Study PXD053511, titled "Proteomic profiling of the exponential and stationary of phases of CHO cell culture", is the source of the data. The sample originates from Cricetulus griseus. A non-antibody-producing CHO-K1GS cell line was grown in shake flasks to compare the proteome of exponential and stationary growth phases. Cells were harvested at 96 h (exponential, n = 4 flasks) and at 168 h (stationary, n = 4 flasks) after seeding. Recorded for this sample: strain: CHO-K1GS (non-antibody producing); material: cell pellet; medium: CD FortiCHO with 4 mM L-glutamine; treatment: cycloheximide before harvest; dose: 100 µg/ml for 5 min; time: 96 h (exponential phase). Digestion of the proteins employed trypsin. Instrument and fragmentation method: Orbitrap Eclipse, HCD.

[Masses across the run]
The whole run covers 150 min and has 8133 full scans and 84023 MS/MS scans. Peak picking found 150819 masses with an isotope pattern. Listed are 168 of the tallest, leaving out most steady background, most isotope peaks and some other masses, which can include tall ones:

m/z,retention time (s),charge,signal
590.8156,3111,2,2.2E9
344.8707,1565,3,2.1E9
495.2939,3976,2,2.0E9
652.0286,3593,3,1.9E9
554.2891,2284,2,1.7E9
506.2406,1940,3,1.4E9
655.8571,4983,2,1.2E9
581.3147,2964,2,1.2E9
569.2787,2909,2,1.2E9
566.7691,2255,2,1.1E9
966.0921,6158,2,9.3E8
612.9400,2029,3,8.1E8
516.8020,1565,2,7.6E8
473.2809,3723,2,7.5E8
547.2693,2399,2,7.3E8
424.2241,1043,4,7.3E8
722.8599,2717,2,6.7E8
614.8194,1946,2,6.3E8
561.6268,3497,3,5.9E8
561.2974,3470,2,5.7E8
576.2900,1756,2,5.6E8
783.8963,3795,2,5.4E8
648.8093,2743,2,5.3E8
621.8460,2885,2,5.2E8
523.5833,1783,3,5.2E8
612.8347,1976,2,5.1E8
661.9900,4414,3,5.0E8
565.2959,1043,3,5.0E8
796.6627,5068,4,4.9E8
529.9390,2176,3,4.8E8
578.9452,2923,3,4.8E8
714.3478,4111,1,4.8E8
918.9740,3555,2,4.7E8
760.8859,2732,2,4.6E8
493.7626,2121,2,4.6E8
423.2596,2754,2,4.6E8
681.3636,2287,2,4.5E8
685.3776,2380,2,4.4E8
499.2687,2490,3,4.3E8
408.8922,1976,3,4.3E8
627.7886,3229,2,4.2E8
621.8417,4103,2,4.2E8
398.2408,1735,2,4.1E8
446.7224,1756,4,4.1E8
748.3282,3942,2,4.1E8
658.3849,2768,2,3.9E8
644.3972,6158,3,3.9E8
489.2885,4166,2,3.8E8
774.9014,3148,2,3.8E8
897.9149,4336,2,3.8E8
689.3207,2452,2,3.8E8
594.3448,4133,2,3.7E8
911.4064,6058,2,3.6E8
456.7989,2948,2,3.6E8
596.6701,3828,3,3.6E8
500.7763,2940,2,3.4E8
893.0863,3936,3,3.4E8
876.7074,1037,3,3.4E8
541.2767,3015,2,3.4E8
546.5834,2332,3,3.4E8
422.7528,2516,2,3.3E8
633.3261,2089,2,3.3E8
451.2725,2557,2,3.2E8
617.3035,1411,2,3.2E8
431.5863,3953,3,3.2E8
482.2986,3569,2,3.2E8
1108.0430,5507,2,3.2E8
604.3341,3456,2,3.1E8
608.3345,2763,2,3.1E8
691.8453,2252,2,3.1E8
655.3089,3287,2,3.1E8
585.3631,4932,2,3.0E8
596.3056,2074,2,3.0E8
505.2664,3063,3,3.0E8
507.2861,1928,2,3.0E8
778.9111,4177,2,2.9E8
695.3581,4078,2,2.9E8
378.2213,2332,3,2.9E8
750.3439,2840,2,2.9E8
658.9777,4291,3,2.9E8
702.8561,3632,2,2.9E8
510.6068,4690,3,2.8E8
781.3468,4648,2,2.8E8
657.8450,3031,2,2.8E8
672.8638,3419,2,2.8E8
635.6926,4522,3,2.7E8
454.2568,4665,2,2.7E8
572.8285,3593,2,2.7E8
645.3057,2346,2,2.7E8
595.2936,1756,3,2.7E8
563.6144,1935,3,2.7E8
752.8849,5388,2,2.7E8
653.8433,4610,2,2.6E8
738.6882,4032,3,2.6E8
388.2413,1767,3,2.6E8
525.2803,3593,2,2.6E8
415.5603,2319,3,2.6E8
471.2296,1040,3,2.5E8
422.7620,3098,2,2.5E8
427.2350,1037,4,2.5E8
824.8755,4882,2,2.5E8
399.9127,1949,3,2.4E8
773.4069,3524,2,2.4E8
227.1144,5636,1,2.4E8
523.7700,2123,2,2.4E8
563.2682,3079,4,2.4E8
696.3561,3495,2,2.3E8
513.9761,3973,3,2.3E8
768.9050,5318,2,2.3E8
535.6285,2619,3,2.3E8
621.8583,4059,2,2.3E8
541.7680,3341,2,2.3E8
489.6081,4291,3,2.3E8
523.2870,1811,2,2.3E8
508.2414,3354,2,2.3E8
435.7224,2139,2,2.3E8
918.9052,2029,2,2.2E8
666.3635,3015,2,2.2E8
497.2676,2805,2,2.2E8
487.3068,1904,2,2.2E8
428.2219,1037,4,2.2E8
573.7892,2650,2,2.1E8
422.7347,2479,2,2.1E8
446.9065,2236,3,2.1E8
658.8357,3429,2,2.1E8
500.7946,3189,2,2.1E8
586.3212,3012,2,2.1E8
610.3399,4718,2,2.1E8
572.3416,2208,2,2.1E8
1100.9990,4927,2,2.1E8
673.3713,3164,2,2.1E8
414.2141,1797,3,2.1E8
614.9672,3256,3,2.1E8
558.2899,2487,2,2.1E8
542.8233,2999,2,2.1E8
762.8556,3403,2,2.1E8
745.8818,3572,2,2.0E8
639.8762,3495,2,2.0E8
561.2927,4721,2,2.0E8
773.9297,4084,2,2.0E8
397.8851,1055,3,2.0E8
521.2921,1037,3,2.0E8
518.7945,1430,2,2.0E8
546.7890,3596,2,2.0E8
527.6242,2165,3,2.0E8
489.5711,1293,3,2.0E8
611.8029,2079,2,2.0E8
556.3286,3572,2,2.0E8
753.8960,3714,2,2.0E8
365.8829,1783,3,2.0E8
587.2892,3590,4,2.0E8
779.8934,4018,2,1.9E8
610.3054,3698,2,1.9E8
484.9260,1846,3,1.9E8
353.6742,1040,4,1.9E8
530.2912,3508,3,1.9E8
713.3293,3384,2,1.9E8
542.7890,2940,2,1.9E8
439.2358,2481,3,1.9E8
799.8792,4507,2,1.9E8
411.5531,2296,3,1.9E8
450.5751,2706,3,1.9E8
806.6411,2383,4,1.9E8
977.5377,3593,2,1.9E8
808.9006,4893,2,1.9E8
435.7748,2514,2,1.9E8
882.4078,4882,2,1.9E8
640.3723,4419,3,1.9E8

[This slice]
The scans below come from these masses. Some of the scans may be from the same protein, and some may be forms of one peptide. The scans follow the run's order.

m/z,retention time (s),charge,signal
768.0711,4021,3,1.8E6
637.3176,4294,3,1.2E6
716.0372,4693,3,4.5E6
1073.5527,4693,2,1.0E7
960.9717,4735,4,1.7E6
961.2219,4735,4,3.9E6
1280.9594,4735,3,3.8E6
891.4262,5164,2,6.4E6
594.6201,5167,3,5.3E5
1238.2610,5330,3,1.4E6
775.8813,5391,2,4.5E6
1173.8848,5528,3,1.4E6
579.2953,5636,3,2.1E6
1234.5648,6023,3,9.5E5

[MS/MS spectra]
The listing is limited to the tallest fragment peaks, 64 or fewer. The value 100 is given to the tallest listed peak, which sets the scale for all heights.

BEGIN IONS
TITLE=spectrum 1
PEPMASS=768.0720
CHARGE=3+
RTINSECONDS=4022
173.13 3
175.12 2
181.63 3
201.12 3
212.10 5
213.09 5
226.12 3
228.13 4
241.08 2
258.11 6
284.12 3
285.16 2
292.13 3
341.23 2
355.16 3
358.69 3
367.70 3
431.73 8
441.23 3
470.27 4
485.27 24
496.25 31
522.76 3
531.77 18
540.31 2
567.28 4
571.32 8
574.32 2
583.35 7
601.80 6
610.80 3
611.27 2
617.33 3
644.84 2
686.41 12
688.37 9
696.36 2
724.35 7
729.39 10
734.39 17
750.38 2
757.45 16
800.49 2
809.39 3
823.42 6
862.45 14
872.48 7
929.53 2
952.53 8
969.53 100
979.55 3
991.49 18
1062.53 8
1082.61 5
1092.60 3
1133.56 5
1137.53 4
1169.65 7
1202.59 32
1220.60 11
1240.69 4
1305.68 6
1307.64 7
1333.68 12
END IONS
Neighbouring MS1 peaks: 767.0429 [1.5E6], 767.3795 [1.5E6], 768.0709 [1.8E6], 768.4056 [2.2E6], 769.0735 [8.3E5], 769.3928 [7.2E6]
ID: RAIETYQEAASLPDAPTELVK (firm)
Protein: Aspartyl/asparaginyl beta-hydroxylase (Asph, A0A8C2MVD9)
Fragment assignments: y9+ at 969.53 | b11-H2O+ at 1202.59 | b8++ at 496.25 | y9++ at 485.27 | b9++ at 531.77 | b8+ at 991.49 | b6+ at 734.39 | y7+ at 757.45 | b7+ at 862.45 | y6+ at 686.41 | b12+ at 1333.68 | b11+ at 1220.60 | b5+ at 571.32 | b9+ at 1062.53 | b7++ at 431.73 | y8+ at 872.48 | y11+ at 1169.65 | b11-H2O++ at 601.80 | a12+ at 1305.68 | QE internal at 258.11 | y10+ at 1082.61 | PD internal at 213.09 | b10+ at 1133.56 | b10++ at 567.28 | b4+ at 470.27 | y12+ at 1240.69 | SL-CO internal at 173.13 | b9-H2O++ at 522.76 | PTEL internal at 441.23 | PDA internal at 284.12 | b11++ at 610.80 | b6-H2O++ at 358.69 | b6++ at 367.70 | SL internal at 201.12 | YQ internal at 292.13 | PDAPTE internal at 611.27 | b3+ at 341.23 | PTELV internal at 540.31

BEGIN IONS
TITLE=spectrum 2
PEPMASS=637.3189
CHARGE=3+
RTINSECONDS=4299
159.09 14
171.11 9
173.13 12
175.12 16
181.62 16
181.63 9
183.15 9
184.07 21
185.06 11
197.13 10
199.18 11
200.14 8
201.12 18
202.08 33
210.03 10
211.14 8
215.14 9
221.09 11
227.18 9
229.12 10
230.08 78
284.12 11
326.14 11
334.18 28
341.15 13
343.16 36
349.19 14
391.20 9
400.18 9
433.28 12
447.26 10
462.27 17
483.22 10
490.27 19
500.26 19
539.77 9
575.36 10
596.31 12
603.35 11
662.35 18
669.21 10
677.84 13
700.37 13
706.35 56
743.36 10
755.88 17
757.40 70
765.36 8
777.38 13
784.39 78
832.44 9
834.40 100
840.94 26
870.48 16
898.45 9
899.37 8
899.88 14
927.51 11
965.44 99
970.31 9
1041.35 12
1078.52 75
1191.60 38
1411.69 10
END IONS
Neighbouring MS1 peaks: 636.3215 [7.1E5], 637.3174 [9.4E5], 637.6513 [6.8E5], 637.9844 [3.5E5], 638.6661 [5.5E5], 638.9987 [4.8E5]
ID: NDLGVGYLLMGDNDSAKK (firm)
Protein: Aspartyl/asparaginyl beta-hydroxylase (Asph, A0A8C2MVD9)
Fragment assignments: y8+ at 834.40 | y9+ at 965.44 | b2+ at 230.08 | y15++ at 784.39 | y10+ at 1078.52 | y13++ at 706.35 | y11+ at 1191.60 | b3+ at 343.16 | a2+ at 202.08 | GYL internal at 334.18 | y16++ at 840.94 | DL-CO internal at 201.12 | y6+ at 662.35 | y14++ at 755.88 | y12++ at 677.84 | y7+ at 777.38 | y4+ at 433.28 | y11++ at 596.31 | GY internal at 221.09 | LL-CO internal at 199.18 | b3-NH3+ at 326.14 | DL internal at 229.12 | y9++ at 483.22 | y13+ at 1411.69 | GYLL internal at 447.26 | b4+ at 400.18 | y10++ at 539.77 | LG internal at 171.11 | y17++ at 898.45 | LL internal at 227.18 | AK internal at 200.14

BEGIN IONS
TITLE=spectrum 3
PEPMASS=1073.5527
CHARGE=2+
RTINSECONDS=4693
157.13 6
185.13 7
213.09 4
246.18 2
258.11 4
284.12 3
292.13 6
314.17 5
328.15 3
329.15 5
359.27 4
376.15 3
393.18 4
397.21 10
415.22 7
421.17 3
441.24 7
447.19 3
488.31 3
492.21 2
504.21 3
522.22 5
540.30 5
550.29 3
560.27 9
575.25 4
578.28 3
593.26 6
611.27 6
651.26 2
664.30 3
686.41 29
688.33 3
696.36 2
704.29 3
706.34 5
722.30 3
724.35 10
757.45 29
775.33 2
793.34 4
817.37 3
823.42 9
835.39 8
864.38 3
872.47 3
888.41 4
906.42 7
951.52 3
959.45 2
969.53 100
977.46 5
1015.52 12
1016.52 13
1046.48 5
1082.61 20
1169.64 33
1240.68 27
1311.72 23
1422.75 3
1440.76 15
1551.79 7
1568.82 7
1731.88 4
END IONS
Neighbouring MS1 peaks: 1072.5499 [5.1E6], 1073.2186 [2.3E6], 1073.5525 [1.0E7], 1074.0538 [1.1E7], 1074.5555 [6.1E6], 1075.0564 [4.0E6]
Against scan 1, the neutral mass is about 156.10 Da lighter. Recurring here: that scan's y6+, y7+, y8+, y9+, y10+, y11+ and y12+. Moved by the same mass: scan 1's b3+ to 185.13 (b2+ here), b4+ to 314.17 (b3+ here), b5+ to 415.22 (b4+ here), b6+ to 578.28 (b5+ here), b7+ to 706.34 (b6+ here).
ID: AIETYQEAASLPDAPTELVK (firm)
Protein: Aspartyl/asparaginyl beta-hydroxylase (Asph, A0A8C2MVD9)
Fragment assignments: y9+ at 969.53 | y11+ at 1169.64 | y6+ at 686.41 | y7+ at 757.45 | y12+ at 1240.68 | y13+ at 1311.72 | y10+ at 1082.61 | y14+ at 1440.76 | b4-H2O+ at 397.21 | b5-H2O+ at 560.27 | b7+ at 835.39 | y15-NH3+ at 1551.79 | b8+ at 906.42 | b2+ at 185.13 | b4+ at 415.22 | y15+ at 1568.82 | PTEL internal at 441.24 | a2+ at 157.13 | PDAPTE internal at 611.27 | YQ internal at 292.13 | b6+ at 706.34 | b10-H2O+ at 1046.48 | QEA internal at 329.15 | ETYQ internal at 522.22 | b3+ at 314.17 | PTELV internal at 540.30 | b9+ at 977.46 | TYQ internal at 393.18 | PD internal at 213.09 | QE internal at 258.11 | y3+ at 359.27 | b8-H2O+ at 888.41 | y16+ at 1731.88 | b5+ at 578.28 | y9-H2O+ at 951.52 | YQE internal at 421.17 | y14-H2O+ at 1422.75 | PDA internal at 284.12 | b7-H2O+ at 817.37 | y8+ at 872.47 | PTE internal at 328.15 | a5+ at 550.29 | b6-H2O+ at 688.33 | y4+ at 488.31 | y2+ at 246.18 | YQEA internal at 492.21 | b9-H2O+ at 959.45

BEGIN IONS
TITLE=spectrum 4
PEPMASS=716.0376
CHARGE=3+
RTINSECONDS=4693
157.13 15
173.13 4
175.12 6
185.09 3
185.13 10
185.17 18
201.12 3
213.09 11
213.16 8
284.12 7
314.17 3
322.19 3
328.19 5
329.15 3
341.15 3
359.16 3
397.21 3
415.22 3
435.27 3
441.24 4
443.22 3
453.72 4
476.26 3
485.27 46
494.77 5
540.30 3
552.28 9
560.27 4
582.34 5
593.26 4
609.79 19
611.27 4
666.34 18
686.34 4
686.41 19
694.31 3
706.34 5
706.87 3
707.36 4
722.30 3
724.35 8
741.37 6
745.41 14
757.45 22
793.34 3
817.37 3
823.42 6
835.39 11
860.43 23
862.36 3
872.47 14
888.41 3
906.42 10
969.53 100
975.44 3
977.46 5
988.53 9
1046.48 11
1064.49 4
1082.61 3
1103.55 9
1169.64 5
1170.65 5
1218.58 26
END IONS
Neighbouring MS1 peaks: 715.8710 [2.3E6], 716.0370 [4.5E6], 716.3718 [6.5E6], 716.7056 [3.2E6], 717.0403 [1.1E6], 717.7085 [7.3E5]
Same neutral mass as scan 3, at another charge and at about the same time. The peaks in common include that scan's b8+, b9+, y6+, y7+, y8+, y9+, y10+ and y11+.
ID: AIETYQEAASLPDAPTELVK (firm)
Protein: Aspartyl/asparaginyl beta-hydroxylase (Asph, A0A8C2MVD9)
Fragment assignments: y9+ at 969.53 | y9++ at 485.27 | y7+ at 757.45 | y6+ at 686.41 | LV-CO internal at 185.17 | a2+ at 157.13 | y8+ at 872.47 | b7+ at 835.39 | b10-H2O+ at 1046.48 | PD internal at 213.09 | b2+ at 185.13 | b8+ at 906.42 | LV internal at 213.16 | PDA internal at 284.12 | y11+ isotope at 1170.65 | y11+ at 1169.64 | b6+ at 706.34 | b9+ at 977.46 | PTEL internal at 441.24 | SL-CO internal at 173.13 | b10+ at 1064.49 | PDAPTE internal at 611.27 | b5-H2O+ at 560.27 | PTELV internal at 540.30 | y10+ at 1082.61 | SL internal at 201.12 | b3+ at 314.17 | b7-H2O+ at 817.37 | EAAS internal at 359.16 | y9-H2O++ at 476.26 | b4+ at 415.22 | PD-CO internal at 185.09 | b8-H2O+ at 888.41 | QEA internal at 329.15 | b4-H2O+ at 397.21

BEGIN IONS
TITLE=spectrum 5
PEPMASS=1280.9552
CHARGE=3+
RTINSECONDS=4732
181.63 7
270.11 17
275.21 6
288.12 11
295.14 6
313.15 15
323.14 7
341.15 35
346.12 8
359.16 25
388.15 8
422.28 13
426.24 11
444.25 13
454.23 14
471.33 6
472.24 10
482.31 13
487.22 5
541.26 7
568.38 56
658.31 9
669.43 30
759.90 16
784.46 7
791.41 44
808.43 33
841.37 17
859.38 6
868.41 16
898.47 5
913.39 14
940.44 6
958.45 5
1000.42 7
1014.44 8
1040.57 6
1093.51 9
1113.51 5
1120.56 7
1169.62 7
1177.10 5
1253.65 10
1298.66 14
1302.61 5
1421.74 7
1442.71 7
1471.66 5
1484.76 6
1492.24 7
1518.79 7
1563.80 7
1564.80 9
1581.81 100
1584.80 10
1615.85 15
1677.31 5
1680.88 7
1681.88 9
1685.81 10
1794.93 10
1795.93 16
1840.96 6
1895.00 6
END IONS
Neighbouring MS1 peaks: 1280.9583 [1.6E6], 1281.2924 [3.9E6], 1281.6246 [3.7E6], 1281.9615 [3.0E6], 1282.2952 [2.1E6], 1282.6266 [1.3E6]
ID: EGTAISDNAVEDSSIISEEVNVPSVEEQQDTPPVKK (good)
Protein: Aspartyl/asparaginyl beta-hydroxylase (Asph, A0A8C2MVD9)
Fragment assignments: y14+ at 1581.81 | y5+ at 568.38 | y14++ at 791.41 | b4-H2O+ at 341.15 | y6+ at 669.43 | b4+ at 359.16 | b3-H2O+ at 270.11 | b9-H2O+ at 841.37 | y16+ isotope at 1795.93 | y11+ at 1298.66 | b5-H2O+ at 454.23 | PPVK internal at 422.28 | a5+ at 444.25 | b3+ at 288.12 | y16+ at 1794.93 | b5+ at 472.24 | y14-H2O+ isotope at 1564.80 | y15+ isotope at 1681.88 | SEE internal at 346.12 | SDNA internal at 388.15 | y15+ at 1680.88 | y14-H2O+ at 1563.80 | b6-H2O+ at 541.26 | y10+ at 1169.62 | y7+ at 784.46 | b9+ at 859.38 | b10-H2O+ at 940.44 | y4+ at 471.33 | y2+ at 275.21 | y13+ at 1484.76 | y9+ at 1040.57 | b10+ at 958.45 | b15-H2O+ at 1471.66

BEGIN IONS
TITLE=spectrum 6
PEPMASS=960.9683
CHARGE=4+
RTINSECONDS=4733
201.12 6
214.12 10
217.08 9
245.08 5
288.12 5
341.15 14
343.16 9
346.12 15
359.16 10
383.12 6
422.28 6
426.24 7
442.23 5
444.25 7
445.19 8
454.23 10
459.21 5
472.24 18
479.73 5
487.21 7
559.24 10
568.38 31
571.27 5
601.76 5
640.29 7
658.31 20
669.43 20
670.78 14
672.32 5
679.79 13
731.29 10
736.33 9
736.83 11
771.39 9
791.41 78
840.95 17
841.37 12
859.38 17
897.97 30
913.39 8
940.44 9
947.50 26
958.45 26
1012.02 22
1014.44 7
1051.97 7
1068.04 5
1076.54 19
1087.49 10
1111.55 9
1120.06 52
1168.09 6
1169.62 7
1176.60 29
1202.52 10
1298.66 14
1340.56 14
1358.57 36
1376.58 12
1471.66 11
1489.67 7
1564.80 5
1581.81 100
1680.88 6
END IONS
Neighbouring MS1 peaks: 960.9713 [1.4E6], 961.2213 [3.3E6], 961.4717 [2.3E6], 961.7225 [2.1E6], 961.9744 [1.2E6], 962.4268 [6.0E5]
Same neutral mass as scan 5, in a different charge state and at about the same time. Shared peaks include scan 5's b10+, y5+, y6+, y10+, y11+, y14+, y14++ and y15+.
ID: EGTAISDNAVEDSSIISEEVNVPSVEEQQDTPPVKK (firm)
Protein: Aspartyl/asparaginyl beta-hydroxylase (Asph, A0A8C2MVD9)
Fragment assignments: y14+ at 1581.81 | y14++ at 791.41 | y20++ at 1120.06 | b14-H2O+ at 1358.57 | y5+ at 568.38 | y16++ at 897.97 | y21++ at 1176.60 | y17++ at 947.50 | b10+ at 958.45 | y18++ at 1012.02 | y6+ at 669.43 | y19++ at 1076.54 | b5+ at 472.24 | y15++ at 840.95 | b9+ at 859.38 | SEE internal at 346.12 | b4-H2O+ at 341.15 | y11+ at 1298.66 | b9-H2O+ at 841.37 | b14+ at 1376.58 | b15-H2O+ at 1471.66 | b11+ at 1087.49 | b5-H2O+ at 454.23 | b12+ at 1202.52 | VN internal at 214.12 | b4+ at 359.16 | b10-H2O+ at 940.44 | SE internal at 217.08 | y20-NH3++ at 1111.55 | EVN internal at 343.16 | SEEV internal at 445.19 | y10+ at 1169.62 | b15+ at 1489.67 | a5+ at 444.25 | IS internal at 201.12 | PPVK internal at 422.28 | y21-NH3++ at 1168.09 | y15+ at 1680.88 | ISEE internal at 459.21 | b3+ at 288.12 | ED internal at 245.08 | y14-NH3+ at 1564.80 | y19-NH3++ at 1068.04 | EVNV internal at 442.23

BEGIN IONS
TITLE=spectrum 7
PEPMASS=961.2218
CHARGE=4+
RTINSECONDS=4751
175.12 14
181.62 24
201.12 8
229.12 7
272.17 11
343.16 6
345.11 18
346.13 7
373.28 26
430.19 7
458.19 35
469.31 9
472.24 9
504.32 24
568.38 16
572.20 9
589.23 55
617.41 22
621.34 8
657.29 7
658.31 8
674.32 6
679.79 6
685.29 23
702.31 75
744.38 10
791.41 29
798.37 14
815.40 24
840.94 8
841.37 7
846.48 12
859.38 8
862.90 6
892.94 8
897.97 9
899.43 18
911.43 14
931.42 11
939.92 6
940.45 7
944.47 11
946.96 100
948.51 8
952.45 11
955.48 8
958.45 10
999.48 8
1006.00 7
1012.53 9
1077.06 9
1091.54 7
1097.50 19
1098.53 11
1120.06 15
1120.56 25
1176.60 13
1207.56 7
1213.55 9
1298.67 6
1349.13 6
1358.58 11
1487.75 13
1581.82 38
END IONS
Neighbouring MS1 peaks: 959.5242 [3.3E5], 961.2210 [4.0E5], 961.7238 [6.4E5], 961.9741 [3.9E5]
ID: EGTAISDNAVEDSSIISEEVNVPSVEEQQDTPPVKK picked at isotope +1 (good)
Protein: Aspartyl/asparaginyl beta-hydroxylase (Asph, A0A8C2MVD9)
Fragment assignments: y14+ at 1581.82 | y14++ at 791.41 | y20++ isotope at 1120.56 | y5+ at 568.38 | y20++ at 1120.06 | y21++ at 1176.60 | b14-H2O+ at 1358.58 | b10+ at 958.45 | y16++ at 897.97 | b5+ at 472.24 | y15++ at 840.94 | b9+ at 859.38 | b10-H2O+ at 940.45 | b9-H2O+ at 841.37 | y11+ at 1298.67

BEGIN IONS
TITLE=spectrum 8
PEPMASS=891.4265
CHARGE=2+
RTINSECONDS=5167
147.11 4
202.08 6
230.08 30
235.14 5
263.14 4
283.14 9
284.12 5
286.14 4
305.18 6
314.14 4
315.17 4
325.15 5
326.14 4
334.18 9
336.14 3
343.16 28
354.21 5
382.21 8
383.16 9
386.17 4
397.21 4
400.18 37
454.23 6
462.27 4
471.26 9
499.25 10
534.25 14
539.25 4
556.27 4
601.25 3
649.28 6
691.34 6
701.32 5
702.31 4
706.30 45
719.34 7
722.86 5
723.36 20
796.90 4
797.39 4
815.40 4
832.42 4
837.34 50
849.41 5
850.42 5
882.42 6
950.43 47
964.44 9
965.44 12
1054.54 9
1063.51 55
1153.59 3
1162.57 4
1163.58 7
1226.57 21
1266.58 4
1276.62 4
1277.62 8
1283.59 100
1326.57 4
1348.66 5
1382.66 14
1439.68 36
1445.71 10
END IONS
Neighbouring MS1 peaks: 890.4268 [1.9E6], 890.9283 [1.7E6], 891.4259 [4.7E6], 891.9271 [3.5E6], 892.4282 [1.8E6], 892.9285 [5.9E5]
Relative to scan 2, the neutral mass is about 128.10 Da lighter. Shared peaks include that scan's b2+, b3+ and b4+. Shifted by that mass: that scan's y4+ to 305.18 (y3+ here), y6+ to 534.25 (y5+ here), y7+ to 649.28 (y6+ here), y8+ to 706.30 (y7+ here), y9+ to 837.34 (y8+ here).
ID: NDLGVGYLLMGDNDSAK (firm)
Protein: Aspartyl/asparaginyl beta-hydroxylase (Asph, A0A8C2MVD9)
Fragment assignments: y12+ at 1283.59 | y10+ at 1063.51 | y8+ at 837.34 | y9+ at 950.43 | y7+ at 706.30 | b4+ at 400.18 | y14+ at 1439.68 | b2+ at 230.08 | b3+ at 343.16 | y11+ at 1226.57 | y13+ at 1382.66 | y5+ at 534.25 | b5+ at 499.25 | b4-NH3+ at 383.16 | GYL internal at 334.18 | a5+ at 471.26 | b7+ at 719.34 | y6+ at 649.28 | a2+ at 202.08 | y3+ at 305.18 | precursor-H2O++ at 882.42 | b7-H2O+ at 701.32 | b3-H2O+ at 325.15 | b7-NH3+ at 702.31 | b3-NH3+ at 326.14 | y1+ at 147.11 | DLG internal at 286.14 | b8+ at 832.42 | a3+ at 315.17 | b6+ at 556.27 | b8-NH3+ at 815.40 | b6-NH3+ at 539.25 | y12-NH3+ at 1266.58
Further peaks fit a co-eluting peptide: MGFPANVVDSAAENMVK (2+, m/z 890.43): b3+ at 336.14 | y6+ at 691.34 | y8+ at 849.41 | y9+ at 964.44 | y11+ at 1162.57 | y12+ at 1276.62

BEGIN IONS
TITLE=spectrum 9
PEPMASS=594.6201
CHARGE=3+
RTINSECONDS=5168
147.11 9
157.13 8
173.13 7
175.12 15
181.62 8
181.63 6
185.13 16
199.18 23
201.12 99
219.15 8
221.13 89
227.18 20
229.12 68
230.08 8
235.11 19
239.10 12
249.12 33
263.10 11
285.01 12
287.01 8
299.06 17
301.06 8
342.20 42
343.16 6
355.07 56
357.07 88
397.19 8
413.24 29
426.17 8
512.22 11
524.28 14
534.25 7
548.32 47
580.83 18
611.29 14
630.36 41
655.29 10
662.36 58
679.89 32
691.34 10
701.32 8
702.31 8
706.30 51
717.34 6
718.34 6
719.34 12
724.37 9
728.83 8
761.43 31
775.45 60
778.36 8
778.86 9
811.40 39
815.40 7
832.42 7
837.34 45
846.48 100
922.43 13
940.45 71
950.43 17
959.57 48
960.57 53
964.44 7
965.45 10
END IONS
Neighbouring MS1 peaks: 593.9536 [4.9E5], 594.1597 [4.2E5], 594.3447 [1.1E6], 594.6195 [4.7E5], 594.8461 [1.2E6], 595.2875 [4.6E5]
The same neutral mass as scan 8, in a different charge state and at about the same time. Shared peaks include scan 8's b3+, b7+, b8+, y1+, y5+, y7+, y8+ and y9+.
ID: NDLGVGYLLMGDNDSAK (firm)
Protein: Aspartyl/asparaginyl beta-hydroxylase (Asph, A0A8C2MVD9)
Fragment assignments: y2-NH3+ at 201.12 | y7+ at 706.30 | y8+ at 837.34 | y9+ at 950.43 | b7+ at 719.34 | a7+ at 691.34 | y1+ at 147.11 | b2+ at 230.08 | b7-NH3+ at 702.31 | b7-H2O+ at 701.32 | b8-NH3+ at 815.40 | b8+ at 832.42 | y5+ at 534.25 | b3+ at 343.16
Further peaks fit a co-eluting peptide: DIIALNPLYR (2+, m/z 594.35): y1+ at 175.12 | b2+ at 229.12 | b3+ at 342.20 | b4+ at 413.24 | y4+ at 548.32 | y5+ at 662.36 | y6+ at 775.45 | y7+ at 846.48 | y8+ at 959.57

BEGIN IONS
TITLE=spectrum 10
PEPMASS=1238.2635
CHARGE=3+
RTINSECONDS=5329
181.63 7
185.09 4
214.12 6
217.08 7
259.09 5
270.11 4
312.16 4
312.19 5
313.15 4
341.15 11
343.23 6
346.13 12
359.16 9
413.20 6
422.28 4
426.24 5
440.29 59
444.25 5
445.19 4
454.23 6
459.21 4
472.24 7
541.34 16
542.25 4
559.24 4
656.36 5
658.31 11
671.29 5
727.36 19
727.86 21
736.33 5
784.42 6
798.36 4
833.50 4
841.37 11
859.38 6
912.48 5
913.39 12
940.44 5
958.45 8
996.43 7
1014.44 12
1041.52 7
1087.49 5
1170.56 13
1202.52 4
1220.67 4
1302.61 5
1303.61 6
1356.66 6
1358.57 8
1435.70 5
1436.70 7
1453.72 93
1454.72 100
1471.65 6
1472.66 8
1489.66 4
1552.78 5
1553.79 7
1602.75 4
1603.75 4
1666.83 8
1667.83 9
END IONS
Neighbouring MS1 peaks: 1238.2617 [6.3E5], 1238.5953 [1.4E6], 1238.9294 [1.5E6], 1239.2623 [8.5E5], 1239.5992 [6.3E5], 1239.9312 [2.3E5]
Relative to scan 5, this peptide measures about 128.08 Da lighter. The peaks in common include that scan's b4+, b5+, b9+ and b10+. Moved by the same mass: scan 5's y9+ to 912.48 (y8+ here), y10+ to 1041.52 (y9+ here), y11+ to 1170.56 (y10+ here), y13+ to 1356.66 (y12+ here), y14+ to 1453.72 (y13+ here).
ID: EGTAISDNAVEDSSIISEEVNVPSVEEQQDTPPVK (firm)
Protein: Aspartyl/asparaginyl beta-hydroxylase (Asph, A0A8C2MVD9)
Fragment assignments: y13+ isotope at 1454.72 | y13+ at 1453.72 | y4+ at 440.29 | y13++ isotope at 727.86 | y13++ at 727.36 | y5+ at 541.34 | y10+ at 1170.56 | SEE internal at 346.13 | b9-H2O+ at 841.37 | b4-H2O+ at 341.15 | y15+ isotope at 1667.83 | b4+ at 359.16 | b10+ at 958.45 | b15-H2O+ isotope at 1472.66 | b14-H2O+ at 1358.57 | y15+ at 1666.83 | SE internal at 217.08 | y9+ at 1041.52 | y14+ isotope at 1553.79 | b5+ at 472.24 | y13-NH3+ at 1436.70 | b5-H2O+ at 454.23 | b9+ at 859.38 | b15-H2O+ at 1471.65 | y3+ at 343.23 | y7+ at 784.42 | PSVE internal at 413.20 | y12+ at 1356.66 | VN internal at 214.12 | b10-H2O+ at 940.44 | y8+ at 912.48 | EE internal at 259.09 | y6+ at 656.36 | a5+ at 444.25 | y13-H2O+ at 1435.70 | b11+ at 1087.49 | y14+ at 1552.78 | b15+ at 1489.66 | b16+ isotope at 1603.75 | SEEV internal at 445.19 | b12+ at 1202.52 | y4-H2O+ at 422.28 | b3-H2O+ at 270.11 | ISEE internal at 459.21 | PS internal at 185.09 | PSVEE internal at 542.25 | b16+ at 1602.75

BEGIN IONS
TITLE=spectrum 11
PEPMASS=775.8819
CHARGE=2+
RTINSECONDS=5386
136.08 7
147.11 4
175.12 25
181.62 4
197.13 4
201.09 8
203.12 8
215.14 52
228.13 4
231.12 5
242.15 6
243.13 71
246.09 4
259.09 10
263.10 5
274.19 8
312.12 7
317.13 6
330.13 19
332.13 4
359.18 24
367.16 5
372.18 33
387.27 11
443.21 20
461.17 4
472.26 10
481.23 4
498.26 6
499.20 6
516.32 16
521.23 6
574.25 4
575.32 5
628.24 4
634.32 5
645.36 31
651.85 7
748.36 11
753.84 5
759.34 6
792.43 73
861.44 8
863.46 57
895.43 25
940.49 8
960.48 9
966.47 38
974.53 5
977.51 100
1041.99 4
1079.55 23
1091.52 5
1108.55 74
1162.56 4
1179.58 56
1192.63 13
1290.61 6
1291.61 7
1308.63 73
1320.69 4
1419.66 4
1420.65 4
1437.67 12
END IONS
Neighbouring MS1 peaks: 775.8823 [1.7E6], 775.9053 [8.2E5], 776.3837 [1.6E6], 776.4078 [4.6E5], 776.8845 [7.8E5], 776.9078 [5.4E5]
ID: IEEAMNAFEELVR (firm)
Protein: Aspartyl/asparaginyl beta-hydroxylase (Asph, A0A8C2MVD9)
Fragment assignments: y8+ at 977.51 | y9+ at 1108.55 | y11+ at 1308.63 | y6+ at 792.43 | b2+ at 243.13 | y7+ at 863.46 | y10+ at 1179.58 | a2+ at 215.14 | b3+ at 372.18 | y5+ at 645.36 | y1+ at 175.12 | b4+ at 443.21 | EEA internal at 330.13 | y4+ at 516.32 | y12+ at 1437.67 | y3+ at 387.27 | EE internal at 259.09 | y8-NH3+ at 960.48 | y2+ at 274.19 | EA internal at 201.09 | EEA-H2O internal at 312.12 | y11-NH3+ at 1291.61 | y11-H2O+ at 1290.61 | b7+ at 759.34 | AMN internal at 317.13 | y9-NH3+ at 1091.52 | EEAM internal at 461.17 | y10-NH3+ at 1162.56 | MN internal at 246.09 | b5+ at 574.25 | y12-NH3+ at 1420.65 | EAM internal at 332.13 | y12-H2O+ at 1419.66

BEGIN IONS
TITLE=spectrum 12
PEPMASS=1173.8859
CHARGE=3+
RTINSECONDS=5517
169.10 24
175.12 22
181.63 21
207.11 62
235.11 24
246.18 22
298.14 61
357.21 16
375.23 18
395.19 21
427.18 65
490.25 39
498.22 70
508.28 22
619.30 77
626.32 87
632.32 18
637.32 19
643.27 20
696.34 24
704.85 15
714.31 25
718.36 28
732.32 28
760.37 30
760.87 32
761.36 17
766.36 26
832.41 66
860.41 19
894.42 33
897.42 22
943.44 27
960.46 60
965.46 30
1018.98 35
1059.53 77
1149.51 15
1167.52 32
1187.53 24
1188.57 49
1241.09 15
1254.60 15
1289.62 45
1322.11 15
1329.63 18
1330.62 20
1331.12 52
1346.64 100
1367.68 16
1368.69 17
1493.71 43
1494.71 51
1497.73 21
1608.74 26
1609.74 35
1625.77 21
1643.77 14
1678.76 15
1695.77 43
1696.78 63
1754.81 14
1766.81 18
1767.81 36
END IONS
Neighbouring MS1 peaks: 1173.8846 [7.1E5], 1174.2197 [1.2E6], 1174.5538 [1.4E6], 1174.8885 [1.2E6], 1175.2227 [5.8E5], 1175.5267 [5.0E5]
ID: SFPAEEAKPPAELEEQASDFGTEVQNVEDEVK (firm)
Protein: Aspartyl/asparaginyl beta-hydroxylase (Asph, A0A8C2MVD9)
Fragment assignments: y12+ at 1346.64 | PAEEAK internal at 626.32 | y9+ at 1059.53 | y5+ at 619.30 | PAEEA internal at 498.22 | y7+ at 832.41 | PAEE internal at 427.18 | y15+ isotope at 1696.78 | a2+ at 207.11 | PAE internal at 298.14 | y8+ at 960.46 | y24++ isotope at 1331.12 | y27++ at 1494.71 | y10+ at 1188.57 | y11+ at 1289.62 | y13+ at 1493.71 | y15+ at 1695.77 | y4+ at 490.25 | y16+ isotope at 1767.81 | y14+ isotope at 1609.74 | b7+ at 732.32 | y6+ at 718.36 | y8-NH3+ at 943.44 | y14+ at 1608.74 | b7-H2O+ at 714.31 | PA internal at 169.10 | b2+ at 235.11 | y2+ at 246.18 | PPAEL internal at 508.28 | PPAE internal at 395.19 | b15+ at 1625.77 | y24++ at 1330.62 | b6-H2O+ at 643.27 | b8+ at 860.41 | PPAELE internal at 637.32 | y16+ at 1766.81 | y3+ at 375.23 | b13+ isotope at 1368.69 | b13+ at 1367.68 | y3-H2O+ at 357.21 | b12+ at 1254.60 | y24-NH3++ at 1322.11

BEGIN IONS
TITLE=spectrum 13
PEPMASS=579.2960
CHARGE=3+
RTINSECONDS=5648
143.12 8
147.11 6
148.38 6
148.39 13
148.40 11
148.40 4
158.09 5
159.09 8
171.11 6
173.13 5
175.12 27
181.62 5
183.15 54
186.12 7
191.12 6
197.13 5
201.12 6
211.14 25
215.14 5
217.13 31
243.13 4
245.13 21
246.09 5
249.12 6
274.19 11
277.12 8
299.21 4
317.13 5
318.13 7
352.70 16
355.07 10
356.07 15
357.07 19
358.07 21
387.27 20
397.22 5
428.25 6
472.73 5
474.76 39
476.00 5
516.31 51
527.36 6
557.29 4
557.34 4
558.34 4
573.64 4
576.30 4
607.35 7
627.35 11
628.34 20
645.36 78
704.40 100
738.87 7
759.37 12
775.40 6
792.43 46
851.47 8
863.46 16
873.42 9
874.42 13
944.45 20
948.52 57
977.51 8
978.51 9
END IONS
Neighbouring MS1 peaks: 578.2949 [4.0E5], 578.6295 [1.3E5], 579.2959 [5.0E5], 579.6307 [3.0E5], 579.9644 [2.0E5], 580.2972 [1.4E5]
Against scan 11, the neutral mass is about 185.12 Da heavier. Shared peaks include that scan's y1+, y2+, y3+, y4+, y5+, y6+, y7+ and y8+. Moved by the same mass: scan 11's b2+ to 428.25 (b4+ here), b3+ to 557.29 (b5+ here), b4+ to 628.34 (b6+ here), b5+ to 759.37 (b7+ here), b7+ to 944.45 (b9+ here).
ID: GKIEEAMNAFEELVR (firm)
Protein: Aspartyl/asparaginyl beta-hydroxylase (Asph, A0A8C2MVD9)
Fragment assignments: y5+ at 645.36 | y4+ at 516.31 | y6+ at 792.43 | y1+ at 175.12 | b6+ at 628.34 | y3+ at 387.27 | b9+ at 944.45 | y7+ at 863.46 | b7+ at 759.37 | y2+ at 274.19 | y5-H2O+ at 627.35 | y8+ isotope at 978.51 | b8+ at 873.42 | y8+ at 977.51 | b2+ at 186.12 | b4+ at 428.25 | y6-NH3+ at 775.40 | b9++ at 472.73 | AMN internal at 317.13 | y1-NH3+ at 158.09 | b5+ at 557.29 | b3+ at 299.21

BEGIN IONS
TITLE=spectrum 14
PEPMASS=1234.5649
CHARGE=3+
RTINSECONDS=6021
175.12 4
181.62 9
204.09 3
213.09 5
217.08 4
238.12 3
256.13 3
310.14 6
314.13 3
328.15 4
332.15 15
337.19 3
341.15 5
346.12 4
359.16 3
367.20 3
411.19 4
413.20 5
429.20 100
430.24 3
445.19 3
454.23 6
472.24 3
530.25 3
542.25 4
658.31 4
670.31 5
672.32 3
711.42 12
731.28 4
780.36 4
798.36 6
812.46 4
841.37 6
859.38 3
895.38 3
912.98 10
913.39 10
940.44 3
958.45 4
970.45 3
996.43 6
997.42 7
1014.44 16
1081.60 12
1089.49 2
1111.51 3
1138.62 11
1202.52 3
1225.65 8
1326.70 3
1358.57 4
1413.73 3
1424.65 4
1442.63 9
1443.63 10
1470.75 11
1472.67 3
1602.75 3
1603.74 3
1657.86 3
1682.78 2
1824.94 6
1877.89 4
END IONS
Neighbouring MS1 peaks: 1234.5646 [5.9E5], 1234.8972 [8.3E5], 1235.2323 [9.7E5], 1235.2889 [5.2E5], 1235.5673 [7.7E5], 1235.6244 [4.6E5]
ID: EGTAISDNAVEDSSIISEEVNVPSVEEQQDTPPDT (good)
Protein: a variant or close relative of Aspartyl/asparaginyl beta-hydroxylase (Asph, A0A8C2MVD9)
Fragment assignments: y4+ at 429.20 | y3+ at 332.15 | y13+ isotope at 1443.63 | y13+ at 1442.63 | b5-H2O+ at 454.23 | PPD internal at 310.14 | b9-H2O+ at 841.37 | PSVEEQ internal at 670.31 | PSVE internal at 413.20 | PD internal at 213.09 | b4-H2O+ at 341.15 | SEE internal at 346.12 | b14-H2O+ at 1358.57 | b10+ at 958.45 | y2-H2O+ at 217.08 | y4-H2O+ at 411.19 | PSVEE internal at 542.25 | b10-H2O+ at 940.44 | y3-H2O+ at 314.13 | b16+ isotope at 1603.74 | b5+ at 472.24 | b4+ at 359.16 | y5+ at 530.25 | b9+ at 859.38 | SEEV internal at 445.19 | b16+ at 1602.75 | b12+ at 1202.52

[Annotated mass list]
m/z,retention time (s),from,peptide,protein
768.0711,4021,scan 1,RAIETYQEAASLPDAPTELVK,Asph
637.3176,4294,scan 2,NDLGVGYLLMGDNDSAKK,Asph
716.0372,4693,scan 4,AIETYQEAASLPDAPTELVK,Asph
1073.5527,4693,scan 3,AIETYQEAASLPDAPTELVK,Asph
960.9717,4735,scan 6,EGTAISDNAVEDSSIISEEVNVPSVEEQQDTPPVKK,Asph
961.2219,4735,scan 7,EGTAISDNAVEDSSIISEEVNVPSVEEQQDTPPVKK picked at isotope +1,Asph
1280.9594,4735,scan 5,EGTAISDNAVEDSSIISEEVNVPSVEEQQDTPPVKK,Asph
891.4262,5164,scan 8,NDLGVGYLLMGDNDSAK,Asph
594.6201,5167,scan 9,NDLGVGYLLMGDNDSAK,Asph
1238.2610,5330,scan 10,EGTAISDNAVEDSSIISEEVNVPSVEEQQDTPPVK,Asph
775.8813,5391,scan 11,IEEAMNAFEELVR,Asph
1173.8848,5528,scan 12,SFPAEEAKPPAELEEQASDFGTEVQNVEDEVK,Asph
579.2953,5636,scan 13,GKIEEAMNAFEELVR,Asph
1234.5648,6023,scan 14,EGTAISDNAVEDSSIISEEVNVPSVEEQQDTPPDT,a variant or close relative of Asph

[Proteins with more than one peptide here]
- Scans 1, 2, 3, 4, 5, 6, 7, 8, 9, 10, 11, 12, 13 and 14: 10 peptides of Aspartyl/asparaginyl beta-hydroxylase (Asph, A0A8C2MVD9) or of its close relatives.